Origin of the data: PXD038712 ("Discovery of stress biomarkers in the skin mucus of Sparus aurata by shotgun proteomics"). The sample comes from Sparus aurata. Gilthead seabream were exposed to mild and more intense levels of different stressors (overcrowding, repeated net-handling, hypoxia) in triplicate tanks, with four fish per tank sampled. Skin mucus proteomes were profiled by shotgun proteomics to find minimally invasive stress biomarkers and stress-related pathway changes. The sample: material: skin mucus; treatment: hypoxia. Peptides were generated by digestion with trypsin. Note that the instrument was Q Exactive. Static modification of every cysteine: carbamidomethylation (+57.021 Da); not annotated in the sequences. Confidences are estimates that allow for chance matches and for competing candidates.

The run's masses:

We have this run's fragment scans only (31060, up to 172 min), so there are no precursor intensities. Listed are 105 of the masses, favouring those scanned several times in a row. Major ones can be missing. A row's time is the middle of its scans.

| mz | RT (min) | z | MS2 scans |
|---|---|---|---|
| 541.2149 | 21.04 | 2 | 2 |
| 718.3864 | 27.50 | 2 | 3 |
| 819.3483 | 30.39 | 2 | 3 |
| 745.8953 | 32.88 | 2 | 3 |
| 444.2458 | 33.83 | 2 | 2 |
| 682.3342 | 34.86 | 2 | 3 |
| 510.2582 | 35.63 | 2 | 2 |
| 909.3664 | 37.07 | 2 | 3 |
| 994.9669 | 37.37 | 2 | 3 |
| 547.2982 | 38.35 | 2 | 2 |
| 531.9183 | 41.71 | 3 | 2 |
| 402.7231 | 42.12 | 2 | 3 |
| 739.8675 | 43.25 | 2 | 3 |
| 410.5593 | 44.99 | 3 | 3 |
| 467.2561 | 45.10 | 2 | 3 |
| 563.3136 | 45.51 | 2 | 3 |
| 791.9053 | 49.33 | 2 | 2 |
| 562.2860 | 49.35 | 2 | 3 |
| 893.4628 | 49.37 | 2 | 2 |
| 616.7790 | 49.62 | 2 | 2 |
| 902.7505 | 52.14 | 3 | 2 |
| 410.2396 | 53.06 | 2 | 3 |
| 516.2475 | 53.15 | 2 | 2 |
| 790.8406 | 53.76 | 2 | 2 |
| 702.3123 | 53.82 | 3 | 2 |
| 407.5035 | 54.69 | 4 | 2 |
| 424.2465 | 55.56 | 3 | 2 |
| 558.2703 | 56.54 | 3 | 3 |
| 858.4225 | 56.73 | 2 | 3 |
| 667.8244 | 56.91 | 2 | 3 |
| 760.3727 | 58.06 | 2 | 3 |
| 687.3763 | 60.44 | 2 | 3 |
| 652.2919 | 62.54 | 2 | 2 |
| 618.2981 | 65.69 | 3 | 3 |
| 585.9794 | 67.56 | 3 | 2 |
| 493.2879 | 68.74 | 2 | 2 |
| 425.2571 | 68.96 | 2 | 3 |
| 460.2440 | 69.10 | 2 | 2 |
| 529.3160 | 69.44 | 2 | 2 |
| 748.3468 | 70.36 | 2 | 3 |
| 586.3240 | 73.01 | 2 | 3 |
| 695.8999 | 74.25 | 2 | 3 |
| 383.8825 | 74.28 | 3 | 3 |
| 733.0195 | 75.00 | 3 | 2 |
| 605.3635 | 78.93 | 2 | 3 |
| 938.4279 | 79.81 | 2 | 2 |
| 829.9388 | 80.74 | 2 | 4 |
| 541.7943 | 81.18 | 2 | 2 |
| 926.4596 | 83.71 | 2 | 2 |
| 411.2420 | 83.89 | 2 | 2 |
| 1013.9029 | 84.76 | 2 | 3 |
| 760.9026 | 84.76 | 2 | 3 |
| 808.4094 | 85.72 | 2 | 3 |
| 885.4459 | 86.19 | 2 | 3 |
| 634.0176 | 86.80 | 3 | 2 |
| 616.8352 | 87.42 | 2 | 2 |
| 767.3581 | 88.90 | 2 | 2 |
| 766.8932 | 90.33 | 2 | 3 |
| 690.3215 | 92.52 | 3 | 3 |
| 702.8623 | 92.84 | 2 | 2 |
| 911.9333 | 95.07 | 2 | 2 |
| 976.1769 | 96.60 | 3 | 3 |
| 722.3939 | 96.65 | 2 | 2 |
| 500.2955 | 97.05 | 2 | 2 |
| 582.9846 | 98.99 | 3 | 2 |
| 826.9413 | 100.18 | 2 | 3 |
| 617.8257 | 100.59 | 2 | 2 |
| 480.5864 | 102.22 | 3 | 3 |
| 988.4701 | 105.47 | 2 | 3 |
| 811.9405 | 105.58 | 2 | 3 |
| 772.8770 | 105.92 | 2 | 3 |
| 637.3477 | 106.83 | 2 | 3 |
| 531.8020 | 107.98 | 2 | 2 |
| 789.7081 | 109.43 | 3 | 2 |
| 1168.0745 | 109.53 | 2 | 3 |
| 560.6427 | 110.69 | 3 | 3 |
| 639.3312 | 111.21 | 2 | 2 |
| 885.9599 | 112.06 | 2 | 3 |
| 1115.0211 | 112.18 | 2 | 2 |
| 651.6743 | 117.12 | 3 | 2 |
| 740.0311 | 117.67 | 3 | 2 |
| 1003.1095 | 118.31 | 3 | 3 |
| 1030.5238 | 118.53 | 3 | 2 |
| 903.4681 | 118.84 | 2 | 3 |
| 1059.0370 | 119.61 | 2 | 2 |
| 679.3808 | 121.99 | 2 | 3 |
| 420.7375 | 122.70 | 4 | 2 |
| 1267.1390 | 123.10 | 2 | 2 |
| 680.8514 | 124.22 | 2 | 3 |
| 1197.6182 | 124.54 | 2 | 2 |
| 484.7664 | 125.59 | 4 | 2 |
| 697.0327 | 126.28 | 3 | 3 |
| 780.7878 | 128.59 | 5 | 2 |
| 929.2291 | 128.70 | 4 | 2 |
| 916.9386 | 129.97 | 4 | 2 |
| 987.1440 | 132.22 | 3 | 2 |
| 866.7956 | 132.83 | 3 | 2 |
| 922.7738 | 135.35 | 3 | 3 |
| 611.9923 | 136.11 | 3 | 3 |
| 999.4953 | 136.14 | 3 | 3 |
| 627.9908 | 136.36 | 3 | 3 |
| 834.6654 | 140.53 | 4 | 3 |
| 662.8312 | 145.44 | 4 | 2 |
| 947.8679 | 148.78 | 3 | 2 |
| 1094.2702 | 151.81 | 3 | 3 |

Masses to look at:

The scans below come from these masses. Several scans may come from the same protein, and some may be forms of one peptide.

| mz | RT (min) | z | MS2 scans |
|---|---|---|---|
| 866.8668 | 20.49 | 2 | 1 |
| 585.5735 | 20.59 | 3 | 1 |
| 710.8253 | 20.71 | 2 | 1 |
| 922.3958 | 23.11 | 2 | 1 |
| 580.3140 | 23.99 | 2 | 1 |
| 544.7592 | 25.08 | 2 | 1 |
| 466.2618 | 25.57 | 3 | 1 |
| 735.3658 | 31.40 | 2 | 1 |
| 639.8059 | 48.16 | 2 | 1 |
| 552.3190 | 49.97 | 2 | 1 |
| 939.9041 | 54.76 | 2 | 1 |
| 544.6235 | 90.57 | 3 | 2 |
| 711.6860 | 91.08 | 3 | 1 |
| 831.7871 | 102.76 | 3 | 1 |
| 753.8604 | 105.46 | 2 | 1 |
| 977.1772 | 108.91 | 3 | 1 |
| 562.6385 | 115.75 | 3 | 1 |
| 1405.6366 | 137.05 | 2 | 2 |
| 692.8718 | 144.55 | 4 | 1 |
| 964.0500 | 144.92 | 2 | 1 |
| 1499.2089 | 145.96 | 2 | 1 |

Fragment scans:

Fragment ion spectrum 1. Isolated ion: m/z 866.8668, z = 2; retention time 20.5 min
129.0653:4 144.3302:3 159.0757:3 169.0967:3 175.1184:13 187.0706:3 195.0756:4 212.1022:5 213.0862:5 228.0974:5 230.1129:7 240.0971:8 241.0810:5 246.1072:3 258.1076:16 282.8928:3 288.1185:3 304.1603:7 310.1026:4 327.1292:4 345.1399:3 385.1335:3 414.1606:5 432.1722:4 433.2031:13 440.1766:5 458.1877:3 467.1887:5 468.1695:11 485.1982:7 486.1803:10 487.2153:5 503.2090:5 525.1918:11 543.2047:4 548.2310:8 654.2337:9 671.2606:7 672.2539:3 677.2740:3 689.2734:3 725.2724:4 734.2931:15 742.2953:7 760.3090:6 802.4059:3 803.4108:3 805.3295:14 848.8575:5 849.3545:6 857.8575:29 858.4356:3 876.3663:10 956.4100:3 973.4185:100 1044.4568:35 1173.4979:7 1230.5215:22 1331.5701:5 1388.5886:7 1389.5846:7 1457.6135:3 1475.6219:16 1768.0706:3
Candidate sequences:
1. QESGTGEAPAAGEDEER	confident, 99%
Peak assignments: 129.0653 is int AG, 159.0757 is int GT, 169.0967 is int AP, 175.1184 is y1, 187.0706 is int GE, 228.0974 is int SGT-H2O, 230.1129 is a2, 240.0971 is b2-H2O, 241.0810 is b2-NH3, 246.1072 is int SGT, 258.1076 is b2, 288.1185 is int TGE, 304.1603 is y2, 327.1292 is b3-H2O, 345.1399 is b3, 385.1335 is b4-NH3, 433.2031 is y3, 485.1982 is b5-H2O, 486.1803 is b5-NH3, 487.2153 is y9^2+, 503.2090 is b5, 543.2047 is b6-NH3, 548.2310 is y4, 671.2606 is b7-H2O, 677.2740 is y5, 689.2734 is b7, 734.2931 is y6, 742.2953 is b8-H2O, 760.3090 is b8, 805.3295 is y7, 857.8575 is prec-H2O^2+, 876.3663 is y8, 973.4185 is y9, 1044.4568 is y10, 1173.4979 is y11, 1230.5215 is y12, 1331.5701 is y13, 1388.5886 is y14, 1389.5846 is y14 iso1, 1457.6135 is y15-H2O, 1475.6219 is y15

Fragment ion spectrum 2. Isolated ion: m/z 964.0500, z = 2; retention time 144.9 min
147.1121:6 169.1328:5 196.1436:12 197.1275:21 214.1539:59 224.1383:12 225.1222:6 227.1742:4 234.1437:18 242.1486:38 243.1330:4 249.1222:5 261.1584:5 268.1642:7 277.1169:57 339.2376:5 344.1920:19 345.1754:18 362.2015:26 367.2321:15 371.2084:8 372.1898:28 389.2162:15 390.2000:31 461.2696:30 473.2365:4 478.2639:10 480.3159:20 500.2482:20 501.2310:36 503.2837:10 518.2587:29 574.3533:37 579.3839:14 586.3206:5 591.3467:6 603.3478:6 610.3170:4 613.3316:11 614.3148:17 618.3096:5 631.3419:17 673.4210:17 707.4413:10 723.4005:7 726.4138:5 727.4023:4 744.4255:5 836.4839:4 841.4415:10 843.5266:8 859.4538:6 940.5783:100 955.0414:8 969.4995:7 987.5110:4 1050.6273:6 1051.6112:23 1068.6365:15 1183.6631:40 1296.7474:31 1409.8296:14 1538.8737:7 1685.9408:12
Candidate sequences:
1. QIFELLDQPGLVLVQSK	confident, 99%
Peak assignments: 147.1121 is y1, 214.1539 is a2, 224.1383 is b2-H2O, 225.1222 is b2-NH3, 227.1742 is int LL, 234.1437 is y2, 242.1486 is b2, 243.1330 is int EL, 249.1222 is int FE-CO, 261.1584 is int IF, 268.1642 is int PGL, 277.1169 is int FE, 344.1920 is y3-H2O, 345.1754 is y3-NH3, 362.2015 is y3, 367.2321 is int PGLV, 371.2084 is b3-H2O, 372.1898 is b3-NH3, 389.2162 is b3, 390.2000 is int IFE, 461.2696 is y4, 480.3159 is int PGLVL, 500.2482 is b4-H2O, 501.2310 is b4-NH3, 503.2837 is int IFEL, 518.2587 is b4, 574.3533 is y5, 579.3839 is int PGLVLV, 603.3478 is a5, 613.3316 is b5-H2O, 614.3148 is b5-NH3, 631.3419 is b5, 673.4210 is y6, 726.4138 is b6-H2O, 727.4023 is b6-NH3, 744.4255 is b6, 841.4415 is b7-H2O, 843.5266 is y8, 859.4538 is b7, 940.5783 is y9, 955.0414 is prec-H2O^2+, 969.4995 is b8-H2O, 987.5110 is b8, 1050.6273 is y10-H2O, 1051.6112 is y10-NH3, 1068.6365 is y10, 1183.6631 is y11, 1296.7474 is y12, 1409.8296 is y13, 1538.8737 is y14, 1685.9408 is y15

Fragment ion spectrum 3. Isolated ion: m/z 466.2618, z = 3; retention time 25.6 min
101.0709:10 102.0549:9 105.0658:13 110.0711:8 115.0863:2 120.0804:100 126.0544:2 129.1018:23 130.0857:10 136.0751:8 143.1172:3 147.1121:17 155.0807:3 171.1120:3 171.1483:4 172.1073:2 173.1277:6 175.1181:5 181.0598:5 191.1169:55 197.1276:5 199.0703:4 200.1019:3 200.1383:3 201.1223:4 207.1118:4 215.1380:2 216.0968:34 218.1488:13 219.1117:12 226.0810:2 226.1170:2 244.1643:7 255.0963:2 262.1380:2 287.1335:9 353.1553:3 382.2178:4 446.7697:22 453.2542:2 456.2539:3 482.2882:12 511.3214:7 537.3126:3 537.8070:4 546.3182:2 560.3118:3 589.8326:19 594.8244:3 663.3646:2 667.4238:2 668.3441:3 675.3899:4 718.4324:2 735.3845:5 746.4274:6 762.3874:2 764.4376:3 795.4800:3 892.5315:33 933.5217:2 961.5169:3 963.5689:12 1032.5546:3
Candidate sequences:
1. AFSQAPQRPPVAK	confident, 99%
Peak assignments: 101.0709 is Imm-Q, 120.0804 is Imm-F, 129.1018 is y1-H2O, 130.0857 is y1-NH3, 143.1172 is int VA-CO, 147.1121 is y1, 171.1120 is int VA, 172.1073 is int QA-CO, 191.1169 is a2, 197.1276 is int PV, 200.1019 is int QA, 200.1383 is y2-H2O, 201.1223 is y2-NH3, 216.0968 is int SQ, 218.1488 is y2, 219.1117 is b2, 226.1170 is int PQ, 287.1335 is int SQA, 382.2178 is int PQR, 446.7697 is y8^2+, 453.2542 is int APQR, 482.2882 is y9^2+, 511.3214 is y5, 537.8070 is y10-NH3^2+, 546.3182 is y10^2+, 589.8326 is y11^2+, 663.3646 is y12^2+, 667.4238 is y6, 675.3899 is int PQRPPV, 795.4800 is y7, 892.5315 is y8, 963.5689 is y9

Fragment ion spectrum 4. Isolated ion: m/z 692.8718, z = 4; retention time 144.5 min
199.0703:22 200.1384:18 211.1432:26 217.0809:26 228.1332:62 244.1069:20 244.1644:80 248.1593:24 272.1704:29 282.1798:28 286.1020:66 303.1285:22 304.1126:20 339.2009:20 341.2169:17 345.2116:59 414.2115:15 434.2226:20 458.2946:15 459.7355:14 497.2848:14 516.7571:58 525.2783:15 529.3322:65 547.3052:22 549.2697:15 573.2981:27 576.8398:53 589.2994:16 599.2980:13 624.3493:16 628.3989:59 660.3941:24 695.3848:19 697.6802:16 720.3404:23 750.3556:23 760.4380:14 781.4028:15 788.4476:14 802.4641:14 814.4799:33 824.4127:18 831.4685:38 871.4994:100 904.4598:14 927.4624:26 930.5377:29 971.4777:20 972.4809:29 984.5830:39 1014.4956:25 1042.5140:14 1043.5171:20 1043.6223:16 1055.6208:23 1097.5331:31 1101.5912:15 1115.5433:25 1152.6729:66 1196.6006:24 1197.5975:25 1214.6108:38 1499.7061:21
Candidate sequences:
1. SSQLFNHLSTVSESVPALGWVAITPK	confident, 99%
Peak assignments: 199.0703 is int SE-H2O, 217.0809 is int SE, 244.1069 is int GW, 244.1644 is y2, 282.1798 is int PAL, 286.1020 is b3-NH3, 303.1285 is b3, 304.1126 is int SES, 339.2009 is int PALG, 345.2116 is y3, 414.2115 is int GWVA, 458.2946 is y4, 525.2783 is int PALGW, 529.3322 is y5, 549.2697 is b10-H2O^2+, 576.8398 is y11^2+, 599.2980 is b11-NH3^2+, 624.3493 is int PALGWV, 628.3989 is y6, 750.3556 is b14-H2O^2+, 814.4799 is y7, 871.4994 is y8, 927.4624 is b8, 984.5830 is y9, 1014.4956 is b9, 1055.6208 is y10, 1097.5331 is b10-H2O, 1115.5433 is b10, 1152.6729 is y11, 1196.6006 is b11-H2O, 1197.5975 is b11-H2O iso1, 1214.6108 is b11, 1499.7061 is b14-H2O

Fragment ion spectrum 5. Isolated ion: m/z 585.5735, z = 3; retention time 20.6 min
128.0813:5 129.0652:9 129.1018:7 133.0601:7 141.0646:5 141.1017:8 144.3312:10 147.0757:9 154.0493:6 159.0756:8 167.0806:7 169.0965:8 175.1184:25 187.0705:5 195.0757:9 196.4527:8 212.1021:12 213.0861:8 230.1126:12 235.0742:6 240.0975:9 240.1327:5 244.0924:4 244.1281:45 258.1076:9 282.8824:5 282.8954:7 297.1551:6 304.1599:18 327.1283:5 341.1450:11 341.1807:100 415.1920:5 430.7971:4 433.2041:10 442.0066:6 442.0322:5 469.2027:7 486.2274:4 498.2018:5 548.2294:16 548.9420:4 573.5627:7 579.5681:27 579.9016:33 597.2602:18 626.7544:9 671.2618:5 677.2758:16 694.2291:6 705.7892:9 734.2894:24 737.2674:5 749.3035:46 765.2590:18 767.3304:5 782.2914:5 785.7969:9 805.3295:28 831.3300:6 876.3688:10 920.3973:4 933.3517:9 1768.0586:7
Compared with scan 1, this peptide measures about 21.98 Da heavier. Recurring here: scan 1's y1, y2, y3, y4, y5, y6, y7 and y8. Moved by the same mass: that scan's b8 to 782.2914.
Candidate sequences:
1. QESGTGEAPAAGEDEER with a sodium ion in place of a proton (+21.982 Da); the site is not settled	probable, 90%
Peak assignments: 129.0652 is int AG, 141.0646 is int GT-H2O, 141.1017 is int AP-CO, 159.0756 is int GT, 169.0965 is int AP, 175.1184 is y1, 187.0705 is int GE, 230.1126 is a2, 240.0975 is b2-H2O, 240.1327 is int APA, 258.1076 is b2, 297.1551 is int PAAG, 304.1599 is y2, 327.1283 is b3-H2O, 415.1920 is y3-H2O, 433.2041 is y3, 548.2294 is y4, 579.5681 is prec-H2O^3+, 579.9016 is prec-NH3^3+, 626.7544 is y12^2+, 677.2758 is y5, 694.2291 is b7-NH3, 705.7892 is y14^2+, 734.2894 is y6, 749.3035 is y15^2+, 765.2590 is b8-NH3, 782.2914 is b8, 805.3295 is y7, 876.3688 is y8, 933.3517 is b10-NH3

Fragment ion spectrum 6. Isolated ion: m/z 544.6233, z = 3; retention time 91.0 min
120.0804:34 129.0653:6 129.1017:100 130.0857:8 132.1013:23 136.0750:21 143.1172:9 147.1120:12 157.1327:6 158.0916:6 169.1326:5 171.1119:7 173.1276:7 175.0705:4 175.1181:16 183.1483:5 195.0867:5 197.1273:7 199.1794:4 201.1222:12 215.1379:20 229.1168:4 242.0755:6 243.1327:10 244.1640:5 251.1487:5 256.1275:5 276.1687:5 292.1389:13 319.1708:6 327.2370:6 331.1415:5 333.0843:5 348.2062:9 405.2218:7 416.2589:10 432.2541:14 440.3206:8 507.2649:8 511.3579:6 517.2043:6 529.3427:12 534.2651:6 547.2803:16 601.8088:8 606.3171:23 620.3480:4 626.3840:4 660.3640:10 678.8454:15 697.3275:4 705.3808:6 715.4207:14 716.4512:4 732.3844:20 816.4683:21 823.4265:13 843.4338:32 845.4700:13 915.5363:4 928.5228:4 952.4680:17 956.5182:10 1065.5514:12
Candidate sequences:
1. FKPGHLEYIDISGR	confident, 99%
Peak assignments: 120.0804 is Imm-F, 136.0750 is Imm-Y, 158.0916 is y1-NH3, 175.1181 is y1, 276.1687 is b2, 292.1389 is int PGH, 319.1708 is y3, 405.2218 is int PGHL, 432.2541 is y4, 534.2651 is int PGHLE, 547.2803 is y5, 601.8088 is y10^2+, 660.3640 is y6, 678.8454 is y12^2+, 697.3275 is int PGHLEY, 823.4265 is y7, 952.4680 is y8, 1065.5514 is y9

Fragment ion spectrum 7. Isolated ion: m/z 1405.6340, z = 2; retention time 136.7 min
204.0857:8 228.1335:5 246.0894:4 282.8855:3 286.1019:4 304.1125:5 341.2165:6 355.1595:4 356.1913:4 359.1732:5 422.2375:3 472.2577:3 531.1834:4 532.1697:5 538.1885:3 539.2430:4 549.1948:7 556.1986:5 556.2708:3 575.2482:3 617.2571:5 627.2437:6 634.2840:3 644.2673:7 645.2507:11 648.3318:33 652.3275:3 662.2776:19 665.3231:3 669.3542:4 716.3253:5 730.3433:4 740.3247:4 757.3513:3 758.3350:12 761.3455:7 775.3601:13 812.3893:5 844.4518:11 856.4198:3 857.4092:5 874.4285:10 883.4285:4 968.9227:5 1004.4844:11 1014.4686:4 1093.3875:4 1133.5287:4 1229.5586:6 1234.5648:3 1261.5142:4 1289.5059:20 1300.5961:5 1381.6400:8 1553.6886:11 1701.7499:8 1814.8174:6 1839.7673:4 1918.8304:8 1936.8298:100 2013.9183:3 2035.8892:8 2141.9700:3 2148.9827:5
Candidate sequences:
1. SSEMNILVPGNDGDFTECPVPEQFK	confident, 99%
Peak assignments: 228.1335 is int NI, 246.0894 is int MN, 286.1019 is b3-H2O, 304.1125 is b3, 341.2165 is int NIL, 355.1595 is int PEQ, 359.1732 is int MNI, 422.2375 is y3, 472.2577 is int MNIL, 531.1834 is b5-H2O, 532.1697 is b5-NH3, 549.1948 is b5, 556.1986 is int PGNDGD, 634.2840 is a6, 644.2673 is b6-H2O, 645.2507 is b6-NH3, 648.3318 is y5, 662.2776 is b6, 740.3247 is y12-NH3^2+, 757.3513 is b7-H2O, 758.3350 is b7-NH3, 775.3601 is b7, 844.4518 is y7, 856.4198 is b8-H2O, 857.4092 is b8-NH3, 874.4285 is b8, 968.9227 is y17^2+, 1004.4844 is y8, 1133.5287 is y9, 1234.5648 is y10, 1381.6400 is y11, 1553.6886 is y13, 1839.7673 is y16, 1918.8304 is y17-H2O, 1936.8298 is y17, 2035.8892 is y18, 2148.9827 is y19

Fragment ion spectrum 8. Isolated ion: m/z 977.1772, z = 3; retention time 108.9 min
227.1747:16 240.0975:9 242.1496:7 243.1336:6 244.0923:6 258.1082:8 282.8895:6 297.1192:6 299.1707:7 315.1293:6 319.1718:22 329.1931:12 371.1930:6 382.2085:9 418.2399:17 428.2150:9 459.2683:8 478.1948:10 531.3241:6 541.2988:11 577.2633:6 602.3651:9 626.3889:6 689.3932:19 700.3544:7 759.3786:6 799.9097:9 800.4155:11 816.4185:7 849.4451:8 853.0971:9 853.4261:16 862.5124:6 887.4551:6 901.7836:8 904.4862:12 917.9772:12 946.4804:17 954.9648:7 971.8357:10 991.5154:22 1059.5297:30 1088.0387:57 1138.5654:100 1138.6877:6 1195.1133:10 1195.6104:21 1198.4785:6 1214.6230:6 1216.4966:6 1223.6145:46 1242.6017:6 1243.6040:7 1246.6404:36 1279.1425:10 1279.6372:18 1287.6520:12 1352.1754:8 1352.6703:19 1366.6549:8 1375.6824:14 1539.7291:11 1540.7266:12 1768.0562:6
Candidate sequences:
1. ILEQGITGPEGHVLSRPEEVEAEAVNR	probable, 90%
Peak assignments: 227.1747 is b2, 240.0975 is int EQ-H2O, 243.1336 is int LE, 258.1082 is int EQ, 297.1192 is int EQG-H2O, 299.1707 is int QGI, 315.1293 is int EQG, 371.1930 is int LEQ, 428.2150 is int LEQG, 459.2683 is y4, 541.2988 is b5, 799.9097 is y14^2+, 800.4155 is y14^2+ iso1, 849.4451 is y15^2+, 887.4551 is y8, 901.7836 is y25^3+, 917.9772 is y16^2+, 946.4804 is y17^2+, 1059.5297 is y19^2+, 1088.0387 is y20^2+, 1138.5654 is y21^2+, 1195.1133 is y22^2+, 1195.6104 is y22^2+ iso1, 1214.6230 is b12-H2O, 1223.6145 is y23^2+, 1242.6017 is y11, 1243.6040 is y11 iso1, 1279.1425 is y24-NH3^2+, 1279.6372 is y24-NH3^2+ iso1, 1287.6520 is y24^2+, 1352.1754 is y25^2+, 1352.6703 is y25^2+ iso1

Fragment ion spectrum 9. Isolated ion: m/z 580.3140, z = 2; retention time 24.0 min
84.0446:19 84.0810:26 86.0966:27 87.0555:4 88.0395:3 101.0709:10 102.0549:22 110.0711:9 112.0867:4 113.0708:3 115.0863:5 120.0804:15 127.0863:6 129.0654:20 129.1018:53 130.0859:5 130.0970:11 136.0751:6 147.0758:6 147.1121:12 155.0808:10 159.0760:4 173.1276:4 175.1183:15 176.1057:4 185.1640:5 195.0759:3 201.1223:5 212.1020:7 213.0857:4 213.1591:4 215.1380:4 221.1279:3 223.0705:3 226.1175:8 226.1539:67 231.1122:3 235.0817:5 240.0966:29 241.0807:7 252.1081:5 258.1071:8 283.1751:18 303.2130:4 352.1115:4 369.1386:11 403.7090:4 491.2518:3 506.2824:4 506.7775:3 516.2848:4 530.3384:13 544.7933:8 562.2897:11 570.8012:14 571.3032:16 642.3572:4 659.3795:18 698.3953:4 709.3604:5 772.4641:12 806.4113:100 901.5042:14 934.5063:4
Candidate sequences:
1. AGPKPFASSAAR	confident, 99%
Peak assignments: 84.0810 is Imm-K-NH3, 101.0709 is a2, 112.0867 is Imm-R-NH3, 120.0804 is Imm-F, 129.0654 is b2, 175.1183 is y1, 226.1175 is b3, 283.1751 is int GPK, 403.7090 is y8^2+, 491.2518 is y5, 516.2848 is y10^2+, 544.7933 is y11^2+, 562.2897 is y6, 571.3032 is prec-H2O^2+, 709.3604 is y7, 806.4113 is y8, 934.5063 is y9
Probably mixed in: EQELENLRK (2+, m/z 579.81): 147.1121 is y1, 258.1071 is b2, 303.2130 is y2, 530.3384 is y4, 659.3795 is y5, 772.4641 is y6, 901.5042 is y7

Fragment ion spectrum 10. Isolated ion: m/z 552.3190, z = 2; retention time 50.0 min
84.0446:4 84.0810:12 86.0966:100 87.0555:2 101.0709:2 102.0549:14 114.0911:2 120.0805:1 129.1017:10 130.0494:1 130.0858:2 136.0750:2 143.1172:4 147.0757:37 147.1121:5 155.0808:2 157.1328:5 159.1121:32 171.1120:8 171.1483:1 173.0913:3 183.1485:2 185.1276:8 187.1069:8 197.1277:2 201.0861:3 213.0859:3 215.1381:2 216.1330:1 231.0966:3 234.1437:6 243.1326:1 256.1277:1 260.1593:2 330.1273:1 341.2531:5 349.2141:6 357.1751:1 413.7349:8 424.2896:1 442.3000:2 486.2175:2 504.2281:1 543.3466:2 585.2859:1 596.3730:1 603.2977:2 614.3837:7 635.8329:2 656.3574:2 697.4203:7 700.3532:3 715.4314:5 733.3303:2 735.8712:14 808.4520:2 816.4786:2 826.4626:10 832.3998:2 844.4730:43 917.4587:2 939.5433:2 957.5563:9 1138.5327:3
Candidate sequences:
1. KLVTTATEIAG	confident, 99%
Peak assignments: 84.0446 is Imm-E-H2O, 84.0810 is Imm-K-NH3, 86.0966 is Imm-L/I, 102.0549 is Imm-E, 147.0757 is y2, 155.0808 is int TA-H2O, 157.1328 is int IA-CO, 173.0913 is int TA, 185.1276 is int IA, 213.0859 is int TE-H2O, 215.1381 is int EI-CO, 231.0966 is int TE, 243.1326 is int EI, 260.1593 is y3, 341.2531 is b3, 349.2141 is b7-H2O^2+, 413.7349 is b8-H2O^2+, 424.2896 is b4-H2O, 442.3000 is b4, 543.3466 is b5, 596.3730 is b6-H2O, 614.3837 is b6, 697.4203 is b7-H2O, 715.4314 is b7, 816.4786 is a8, 826.4626 is b8-H2O, 844.4730 is b8, 939.5433 is b9-H2O, 957.5563 is b9

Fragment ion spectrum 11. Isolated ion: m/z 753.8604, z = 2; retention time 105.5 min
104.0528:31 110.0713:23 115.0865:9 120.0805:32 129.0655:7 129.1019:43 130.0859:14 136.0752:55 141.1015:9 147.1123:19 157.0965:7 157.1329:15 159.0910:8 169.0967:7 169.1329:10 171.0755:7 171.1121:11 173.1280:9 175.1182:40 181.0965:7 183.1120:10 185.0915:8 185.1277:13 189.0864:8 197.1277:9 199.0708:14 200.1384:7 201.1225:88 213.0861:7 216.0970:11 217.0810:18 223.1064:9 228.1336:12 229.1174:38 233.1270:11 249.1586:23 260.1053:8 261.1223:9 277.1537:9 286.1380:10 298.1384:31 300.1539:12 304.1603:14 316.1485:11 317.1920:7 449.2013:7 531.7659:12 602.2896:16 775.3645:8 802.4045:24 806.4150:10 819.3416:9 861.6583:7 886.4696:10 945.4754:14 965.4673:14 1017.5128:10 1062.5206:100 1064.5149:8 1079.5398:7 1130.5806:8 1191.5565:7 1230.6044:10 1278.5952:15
Candidate sequences:
1. DLSEPYSIYTYR	confident, 99%
Peak assignments: 136.0752 is Imm-Y, 175.1182 is y1, 189.0864 is int SE-CO, 199.0708 is int SE-H2O, 201.1225 is a2, 217.0810 is int SE, 229.1174 is b2, 233.1270 is int PY-CO, 249.1586 is int IY-CO, 261.1223 is int PY, 277.1537 is int IY, 298.1384 is b3-H2O, 316.1485 is b3, 531.7659 is y8^2+, 602.2896 is y4, 802.4045 is y6, 965.4673 is y7, 1062.5206 is y8, 1191.5565 is y9, 1278.5952 is y10

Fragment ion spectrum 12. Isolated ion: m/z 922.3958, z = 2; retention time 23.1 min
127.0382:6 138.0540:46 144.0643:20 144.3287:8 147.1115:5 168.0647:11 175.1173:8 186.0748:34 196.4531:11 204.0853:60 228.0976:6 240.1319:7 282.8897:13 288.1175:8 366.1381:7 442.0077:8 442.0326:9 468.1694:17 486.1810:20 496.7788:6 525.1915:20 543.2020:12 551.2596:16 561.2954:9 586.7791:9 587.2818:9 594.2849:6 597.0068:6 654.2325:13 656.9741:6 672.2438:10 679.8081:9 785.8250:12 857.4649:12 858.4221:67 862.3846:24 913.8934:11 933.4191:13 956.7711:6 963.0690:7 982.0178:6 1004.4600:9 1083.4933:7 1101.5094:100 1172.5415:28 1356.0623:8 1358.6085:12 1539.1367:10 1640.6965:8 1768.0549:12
Candidate sequences:
1. (-17.03)-QESGTGEAPAAGEDEERK	probable, 90%
Peak assignments: 147.1115 is y1, 240.1319 is int APA, 288.1175 is int TGE, 468.1694 is b5-H2O, 486.1810 is b5, 525.1915 is b6-H2O, 543.2020 is b6, 551.2596 is y10^2+, 561.2954 is y4, 586.7791 is y11^2+, 587.2818 is y11^2+ iso1, 654.2325 is b7-H2O, 672.2438 is b7, 679.8081 is y13^2+, 862.3846 is y7, 933.4191 is y8, 1004.4600 is y9, 1083.4933 is y10-H2O, 1101.5094 is y10, 1172.5415 is y11, 1358.6085 is y13

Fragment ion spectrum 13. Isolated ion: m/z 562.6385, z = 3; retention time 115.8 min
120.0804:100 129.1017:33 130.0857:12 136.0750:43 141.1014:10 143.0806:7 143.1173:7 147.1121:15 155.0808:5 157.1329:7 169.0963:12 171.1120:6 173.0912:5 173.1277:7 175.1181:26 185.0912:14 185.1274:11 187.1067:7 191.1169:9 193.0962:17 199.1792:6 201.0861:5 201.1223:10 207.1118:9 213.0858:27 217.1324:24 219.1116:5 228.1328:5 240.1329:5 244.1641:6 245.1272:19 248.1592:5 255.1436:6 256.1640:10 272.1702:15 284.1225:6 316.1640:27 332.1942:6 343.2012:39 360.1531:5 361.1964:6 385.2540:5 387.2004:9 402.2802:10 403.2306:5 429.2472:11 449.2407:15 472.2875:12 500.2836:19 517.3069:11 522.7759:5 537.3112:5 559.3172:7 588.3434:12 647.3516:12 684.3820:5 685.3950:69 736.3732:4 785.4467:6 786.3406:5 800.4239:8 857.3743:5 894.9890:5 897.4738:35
Candidate sequences:
1. AAPFALAFPDPADVKR	confident, 99%
Peak assignments: 120.0804 is Imm-F, 141.1014 is int AP-CO, 143.0806 is b2, 157.1329 is int AL-CO, 169.0963 is int AP, 175.1181 is y1, 185.0912 is int PD-CO, 185.1274 is int AL, 191.1169 is int FA-CO, 213.0858 is int PD, 217.1324 is int PF-CO, 219.1116 is int FA, 240.1329 is b3, 245.1272 is int PF, 256.1640 is int ALA, 284.1225 is int DPA, 316.1640 is int APF, 332.1942 is int FAL, 343.2012 is y6^2+, 360.1531 is int FPD, 385.2540 is y3-NH3, 387.2004 is b4, 402.2802 is y3, 403.2306 is int FALA, 429.2472 is int PFAL, 449.2407 is y8^2+, 500.2836 is y4-NH3, 517.3069 is y4, 522.7759 is y9^2+, 588.3434 is y5, 647.3516 is int PFALAF, 685.3950 is y6, 800.4239 is y7, 897.4738 is y8

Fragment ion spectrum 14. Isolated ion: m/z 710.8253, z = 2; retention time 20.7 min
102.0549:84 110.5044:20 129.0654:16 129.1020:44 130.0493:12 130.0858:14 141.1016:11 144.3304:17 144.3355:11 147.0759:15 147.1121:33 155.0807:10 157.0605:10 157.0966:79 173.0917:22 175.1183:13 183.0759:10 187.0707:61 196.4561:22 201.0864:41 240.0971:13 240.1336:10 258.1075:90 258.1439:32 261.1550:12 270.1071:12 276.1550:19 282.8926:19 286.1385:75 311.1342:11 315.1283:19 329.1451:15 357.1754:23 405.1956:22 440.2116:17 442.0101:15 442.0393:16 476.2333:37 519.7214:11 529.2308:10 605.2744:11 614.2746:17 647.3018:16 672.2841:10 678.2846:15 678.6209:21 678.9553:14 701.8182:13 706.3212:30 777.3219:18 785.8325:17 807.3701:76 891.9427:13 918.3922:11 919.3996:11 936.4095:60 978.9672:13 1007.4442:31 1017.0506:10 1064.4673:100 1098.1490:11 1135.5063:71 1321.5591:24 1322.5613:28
Candidate sequences:
1. VGEAGAETTEAEEK	confident, 99%
Peak assignments: 102.0549 is Imm-E, 129.0654 is int AG, 129.1020 is a2, 130.0858 is y1-NH3, 147.1121 is y1, 157.0966 is b2, 173.0917 is int EA-CO, 183.0759 is int EA-H2O, 187.0707 is int GE, 201.0864 is int EA, 240.0971 is int GEA-H2O, 258.1075 is int GEA, 258.1439 is a3, 276.1550 is y2, 286.1385 is b3, 315.1283 is int GEAG, 329.1451 is int EAGA, 357.1754 is b4, 405.1956 is y3, 476.2333 is y4, 605.2744 is y5, 614.2746 is b7, 701.8182 is prec-H2O^2+, 706.3212 is y6, 807.3701 is y7, 918.3922 is y8-H2O, 919.3996 is y8-H2O iso1, 936.4095 is y8, 1007.4442 is y9, 1064.4673 is y10, 1135.5063 is y11, 1321.5591 is y13, 1322.5613 is y13 iso1

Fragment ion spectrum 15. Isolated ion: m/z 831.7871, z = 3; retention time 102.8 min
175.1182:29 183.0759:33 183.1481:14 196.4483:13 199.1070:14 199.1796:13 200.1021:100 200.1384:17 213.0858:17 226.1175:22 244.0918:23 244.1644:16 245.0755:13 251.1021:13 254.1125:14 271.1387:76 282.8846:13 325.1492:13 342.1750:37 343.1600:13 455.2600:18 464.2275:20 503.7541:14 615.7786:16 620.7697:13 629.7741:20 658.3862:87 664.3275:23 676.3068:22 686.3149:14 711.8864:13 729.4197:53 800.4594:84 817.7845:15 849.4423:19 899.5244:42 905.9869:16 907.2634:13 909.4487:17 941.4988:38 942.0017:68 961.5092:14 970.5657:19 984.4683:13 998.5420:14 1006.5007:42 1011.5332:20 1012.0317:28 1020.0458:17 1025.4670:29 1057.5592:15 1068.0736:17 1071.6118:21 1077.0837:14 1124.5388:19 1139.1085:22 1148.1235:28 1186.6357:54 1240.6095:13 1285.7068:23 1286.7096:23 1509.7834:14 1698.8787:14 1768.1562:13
Candidate sequences:
1. AQAALRALSTSHVDTAVAAPSSVLR picked at isotope +1	confident, 99%
Peak assignments: 175.1182 is y1, 183.0759 is b2-NH3, 200.1021 is b2, 254.1125 is b3-NH3, 271.1387 is b3, 325.1492 is b4-NH3, 342.1750 is b4, 343.1600 is int APSS, 455.2600 is b5, 658.3862 is y6, 711.8864 is y14^2+, 729.4197 is y7, 800.4594 is y8, 849.4423 is y17^2+, 899.5244 is y9, 905.9869 is y18^2+, 941.4988 is y19^2+, 942.0017 is y19^2+ iso1, 970.5657 is y10, 1071.6118 is y11, 1186.6357 is y12, 1285.7068 is y13, 1286.7096 is y13 iso1, 1509.7834 is y15

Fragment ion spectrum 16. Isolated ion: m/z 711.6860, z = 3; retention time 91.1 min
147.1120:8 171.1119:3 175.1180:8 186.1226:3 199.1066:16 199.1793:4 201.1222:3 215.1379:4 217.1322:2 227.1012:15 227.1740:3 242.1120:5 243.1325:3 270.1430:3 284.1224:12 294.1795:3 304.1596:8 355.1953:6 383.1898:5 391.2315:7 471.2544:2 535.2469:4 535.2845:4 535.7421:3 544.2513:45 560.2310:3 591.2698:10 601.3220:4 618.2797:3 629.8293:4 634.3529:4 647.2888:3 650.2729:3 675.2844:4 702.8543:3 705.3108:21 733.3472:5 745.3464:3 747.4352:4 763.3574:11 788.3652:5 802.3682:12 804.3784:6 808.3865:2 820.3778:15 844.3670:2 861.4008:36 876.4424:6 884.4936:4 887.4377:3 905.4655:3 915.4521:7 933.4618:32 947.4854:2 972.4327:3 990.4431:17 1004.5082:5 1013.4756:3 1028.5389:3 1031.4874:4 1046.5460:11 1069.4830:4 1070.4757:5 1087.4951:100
Candidate sequences:
1. AVGKDDFSLIPEGVNGTEER	confident, 99%
Peak assignments: 171.1119 is b2, 175.1180 is y1, 186.1226 is int GK, 199.1066 is int PE-CO, 199.1793 is int LI-CO, 201.1222 is int SL, 227.1012 is int PE, 227.1740 is int LI, 284.1224 is int PEG, 304.1596 is y2, 383.1898 is int PEGV, 471.2544 is b5, 535.2469 is y10-H2O^2+, 535.7421 is y10-NH3^2+, 544.2513 is y10^2+, 591.2698 is y5, 705.3108 is y6, 733.3472 is b7, 802.3682 is b8-H2O, 804.3784 is y7, 820.3778 is b8, 844.3670 is y8-NH3, 861.4008 is y8, 905.4655 is a9, 915.4521 is b18^2+, 933.4618 is b9, 972.4327 is y9-H2O, 990.4431 is y9, 1028.5389 is b10-H2O, 1046.5460 is b10, 1069.4830 is y10-H2O, 1070.4757 is y10-NH3, 1087.4951 is y10

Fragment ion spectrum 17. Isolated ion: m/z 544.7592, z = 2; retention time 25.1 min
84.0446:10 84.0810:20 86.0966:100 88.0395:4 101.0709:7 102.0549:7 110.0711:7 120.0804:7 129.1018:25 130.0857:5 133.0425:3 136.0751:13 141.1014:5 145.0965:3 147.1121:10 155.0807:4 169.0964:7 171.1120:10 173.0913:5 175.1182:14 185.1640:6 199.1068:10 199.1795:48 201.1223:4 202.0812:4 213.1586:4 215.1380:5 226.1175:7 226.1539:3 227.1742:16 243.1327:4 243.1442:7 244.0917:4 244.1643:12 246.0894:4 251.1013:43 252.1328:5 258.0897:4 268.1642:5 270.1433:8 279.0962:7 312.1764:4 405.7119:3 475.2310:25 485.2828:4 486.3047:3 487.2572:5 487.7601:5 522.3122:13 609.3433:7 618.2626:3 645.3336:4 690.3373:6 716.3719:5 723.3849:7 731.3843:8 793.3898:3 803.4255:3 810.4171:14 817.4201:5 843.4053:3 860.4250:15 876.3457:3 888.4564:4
Candidate sequences:
1. DYSNSPLHR	confident, 99%
Peak assignments: 86.0966 is Imm-L/I, 88.0395 is a1, 110.0711 is Imm-H, 136.0751 is Imm-Y, 175.1182 is y1, 251.1013 is a2, 279.0962 is b2, 312.1764 is y2, 405.7119 is y7^2+, 522.3122 is y4, 609.3433 is y5, 723.3849 is y6, 793.3898 is y7-NH3, 810.4171 is y7
Probably mixed in: TPATAAVPCAK (2+, m/z 543.78): 147.1121 is y1, 199.1068 is b2, 270.1433 is b3, 475.2310 is y4, 645.3336 is y6, 716.3719 is y7, 817.4201 is y8, 888.4564 is y9

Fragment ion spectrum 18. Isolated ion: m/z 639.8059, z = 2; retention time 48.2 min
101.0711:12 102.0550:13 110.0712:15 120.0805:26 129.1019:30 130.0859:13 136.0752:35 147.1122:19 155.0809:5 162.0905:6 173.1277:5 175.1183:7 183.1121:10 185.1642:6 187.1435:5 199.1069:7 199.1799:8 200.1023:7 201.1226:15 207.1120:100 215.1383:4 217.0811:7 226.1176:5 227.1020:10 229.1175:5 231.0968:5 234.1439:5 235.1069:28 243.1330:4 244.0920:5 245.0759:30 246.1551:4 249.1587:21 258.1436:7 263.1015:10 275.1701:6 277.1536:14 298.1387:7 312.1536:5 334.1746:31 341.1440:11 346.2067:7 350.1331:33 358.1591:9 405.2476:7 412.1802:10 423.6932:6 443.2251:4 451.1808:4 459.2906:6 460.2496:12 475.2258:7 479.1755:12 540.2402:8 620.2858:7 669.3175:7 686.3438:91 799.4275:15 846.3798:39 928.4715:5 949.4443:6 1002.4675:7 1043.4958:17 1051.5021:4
Candidate sequences:
1. SFDELPENAQK picked at isotope +1	probable, 90%
Peak assignments: 101.0711 is Imm-Q, 102.0550 is Imm-E, 120.0805 is Imm-F, 129.1019 is y1-H2O, 130.0859 is y1-NH3, 147.1122 is y1, 199.1069 is int PE-CO, 200.1023 is int AQ, 207.1120 is a2, 215.1383 is int EL-CO, 217.0811 is int DE-CO, 227.1020 is int PE, 235.1069 is b2, 243.1330 is int EL, 244.0920 is int EN, 245.0759 is int DE, 258.1436 is y2-NH3, 263.1015 is int FD, 275.1701 is y2, 341.1440 is int PEN, 346.2067 is y3, 350.1331 is b3, 358.1591 is int DEL, 412.1802 is int PENA, 443.2251 is y4-NH3, 451.1808 is a4, 460.2496 is y4, 479.1755 is b4, 540.2402 is int PENAQ, 669.3175 is y6-NH3, 686.3438 is y6, 799.4275 is y7, 928.4715 is y8, 1043.4958 is y9

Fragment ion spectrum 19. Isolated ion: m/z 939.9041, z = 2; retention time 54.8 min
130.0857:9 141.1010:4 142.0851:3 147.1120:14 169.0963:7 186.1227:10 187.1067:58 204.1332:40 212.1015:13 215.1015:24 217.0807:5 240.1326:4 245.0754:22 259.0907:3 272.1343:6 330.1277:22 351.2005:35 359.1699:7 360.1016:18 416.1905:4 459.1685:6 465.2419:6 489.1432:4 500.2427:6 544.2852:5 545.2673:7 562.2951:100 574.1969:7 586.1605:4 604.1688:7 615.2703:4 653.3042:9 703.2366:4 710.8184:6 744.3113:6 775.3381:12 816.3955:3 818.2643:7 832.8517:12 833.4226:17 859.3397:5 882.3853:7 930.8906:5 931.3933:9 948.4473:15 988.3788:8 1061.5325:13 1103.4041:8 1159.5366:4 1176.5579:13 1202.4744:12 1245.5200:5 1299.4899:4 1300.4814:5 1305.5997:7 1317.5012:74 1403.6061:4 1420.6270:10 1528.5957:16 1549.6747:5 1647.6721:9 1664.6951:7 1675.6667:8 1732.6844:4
Candidate sequences: no reliable match

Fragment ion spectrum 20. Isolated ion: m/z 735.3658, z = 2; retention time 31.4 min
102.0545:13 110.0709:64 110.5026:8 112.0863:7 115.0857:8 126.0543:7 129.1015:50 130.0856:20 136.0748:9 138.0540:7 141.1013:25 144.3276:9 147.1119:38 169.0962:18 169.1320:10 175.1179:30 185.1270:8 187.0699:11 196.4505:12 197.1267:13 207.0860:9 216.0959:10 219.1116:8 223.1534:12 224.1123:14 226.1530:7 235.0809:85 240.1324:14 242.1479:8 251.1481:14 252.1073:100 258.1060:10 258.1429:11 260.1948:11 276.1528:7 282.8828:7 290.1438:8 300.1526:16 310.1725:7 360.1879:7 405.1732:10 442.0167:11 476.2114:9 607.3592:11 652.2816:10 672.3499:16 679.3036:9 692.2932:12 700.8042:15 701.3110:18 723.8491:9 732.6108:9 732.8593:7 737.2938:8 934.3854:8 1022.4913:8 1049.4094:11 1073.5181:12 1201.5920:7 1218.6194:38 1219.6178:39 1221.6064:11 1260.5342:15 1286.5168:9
Candidate sequences:
1. NHPVYVQFSNHK	probable, 90%
Peak assignments: 110.0709 is Imm-H, 129.1015 is y1-H2O, 130.0856 is y1-NH3, 136.0748 is Imm-Y, 147.1119 is y1, 224.1123 is a2, 235.0809 is b2-NH3, 252.1073 is b2, 1022.4913 is y8, 1201.5920 is y10-NH3, 1218.6194 is y10, 1219.6178 is y10 iso1

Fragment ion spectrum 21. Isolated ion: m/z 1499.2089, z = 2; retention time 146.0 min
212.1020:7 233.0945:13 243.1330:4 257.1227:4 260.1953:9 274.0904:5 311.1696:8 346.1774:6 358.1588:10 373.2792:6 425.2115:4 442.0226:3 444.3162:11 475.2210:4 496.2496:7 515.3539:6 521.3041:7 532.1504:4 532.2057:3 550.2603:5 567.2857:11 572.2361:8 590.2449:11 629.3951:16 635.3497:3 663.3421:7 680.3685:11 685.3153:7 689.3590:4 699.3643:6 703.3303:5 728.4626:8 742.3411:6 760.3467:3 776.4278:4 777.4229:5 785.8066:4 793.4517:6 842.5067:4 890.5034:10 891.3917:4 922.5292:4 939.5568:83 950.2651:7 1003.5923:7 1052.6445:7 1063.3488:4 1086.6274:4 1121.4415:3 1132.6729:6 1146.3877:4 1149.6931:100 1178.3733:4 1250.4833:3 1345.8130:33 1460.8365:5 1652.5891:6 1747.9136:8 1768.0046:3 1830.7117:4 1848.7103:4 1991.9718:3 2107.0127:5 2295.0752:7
Candidate sequences:
1. TMLEDLGMDDEGDDDPVPLPNVNAAILK	confident, 99%
Peak assignments: 212.1020 is int PN, 233.0945 is b2, 243.1330 is int LE, 257.1227 is int NAA, 260.1953 is y2, 311.1696 is int PNV, 346.1774 is b3, 358.1588 is int LED, 373.2792 is y3, 425.2115 is int PNVN, 444.3162 is y4, 475.2210 is b4, 496.2496 is int PNVNA, 515.3539 is y5, 521.3041 is int PLPNV, 567.2857 is int PNVNAA, 572.2361 is b5-H2O, 590.2449 is b5, 629.3951 is y6, 635.3497 is int PLPNVN, 685.3153 is b6-H2O, 703.3303 is b6, 728.4626 is y7, 742.3411 is b7-H2O, 760.3467 is b7, 842.5067 is y8, 891.3917 is b8, 922.5292 is y9-NH3, 939.5568 is y9, 1052.6445 is y10, 1121.4415 is b10, 1132.6729 is y11-NH3, 1149.6931 is y11, 1250.4833 is b11, 1345.8130 is y13, 1460.8365 is y14, 1652.5891 is b15, 1747.9136 is y17, 1830.7117 is b17-H2O, 1848.7103 is b17, 1991.9718 is y19, 2107.0127 is y20, 2295.0752 is y22

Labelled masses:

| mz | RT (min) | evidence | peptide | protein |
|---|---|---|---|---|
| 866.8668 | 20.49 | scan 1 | QESGTGEAPAAGEDEER | DENR |
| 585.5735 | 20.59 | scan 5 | QESGTGEAPAAGEDEER, carrying a sodium ion in place of a proton (+21.982 Da) at an undetermined site | DENR |
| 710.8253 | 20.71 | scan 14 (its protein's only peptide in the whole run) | VGEAGAETTEAEEK | palm3 (rests on one peptide) |
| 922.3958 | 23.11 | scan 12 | (-17.03)-QESGTGEAPAAGEDEERK | DENR |
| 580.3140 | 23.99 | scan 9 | AGPKPFASSAAR | CAP1 |
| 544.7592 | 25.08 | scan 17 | DYSNSPLHR | PTBP1 |
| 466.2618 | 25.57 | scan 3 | AFSQAPQRPPVAK | MAPRE1 |
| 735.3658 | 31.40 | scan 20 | NHPVYVQFSNHK | PTBP1 |
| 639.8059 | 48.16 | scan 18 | SFDELPENAQK picked at isotope +1 | ADSS2 |
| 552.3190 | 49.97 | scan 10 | KLVTTATEIAG | CAP1 |
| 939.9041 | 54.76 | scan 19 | unassigned | - |
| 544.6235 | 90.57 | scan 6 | FKPGHLEYIDISGR | GLRX |
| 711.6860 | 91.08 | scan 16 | AVGKDDFSLIPEGVNGTEER | DPYSL2 |
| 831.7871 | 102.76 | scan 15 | AQAALRALSTSHVDTAVAAPSSVLR picked at isotope +1 | PTBP1 |
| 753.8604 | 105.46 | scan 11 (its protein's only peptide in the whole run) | DLSEPYSIYTYR | NAA30 (rests on one peptide) |
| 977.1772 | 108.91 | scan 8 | ILEQGITGPEGHVLSRPEEVEAEAVNR | DPYSL2 |
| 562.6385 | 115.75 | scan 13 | AAPFALAFPDPADVKR | ADPRS |
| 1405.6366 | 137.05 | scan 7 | SSEMNILVPGNDGDFTECPVPEQFK | CAP1 |
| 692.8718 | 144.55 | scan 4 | SSQLFNHLSTVSESVPALGWVAITPK | CAP1 |
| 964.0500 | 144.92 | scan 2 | QIFELLDQPGLVLVQSK | PAICS |
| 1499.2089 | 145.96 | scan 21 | TMLEDLGMDDEGDDDPVPLPNVNAAILK | SKP1 |

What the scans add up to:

- Scans 1, 5 and 12: 2 peptides of Density-regulated protein (DENR, A0A671UNI0). These scans cover residues 72-89 of its 190 residues.
- Scans 4, 7, 9 and 10: 4 peptides of Adenylyl cyclase-associated protein (CAP1, A0A671U7N5). These scans cover residues 124-149, 298-309, 436-460 and 467-477 of its 477 residues.
- Scans 8 and 16: 2 peptides of Dihydropyrimidinase like 2b (DPYSL2, A0A671Z2J7). These scans cover residues 297-323 and 427-446 of its 658 residues.
- Scans 15, 17 and 20: 3 peptides of Polypyrimidine tract-binding protein 1 (PTBP1, A0A671UKX6). These scans cover residues 162-173, 186-210 and 479-487 of its 581 residues.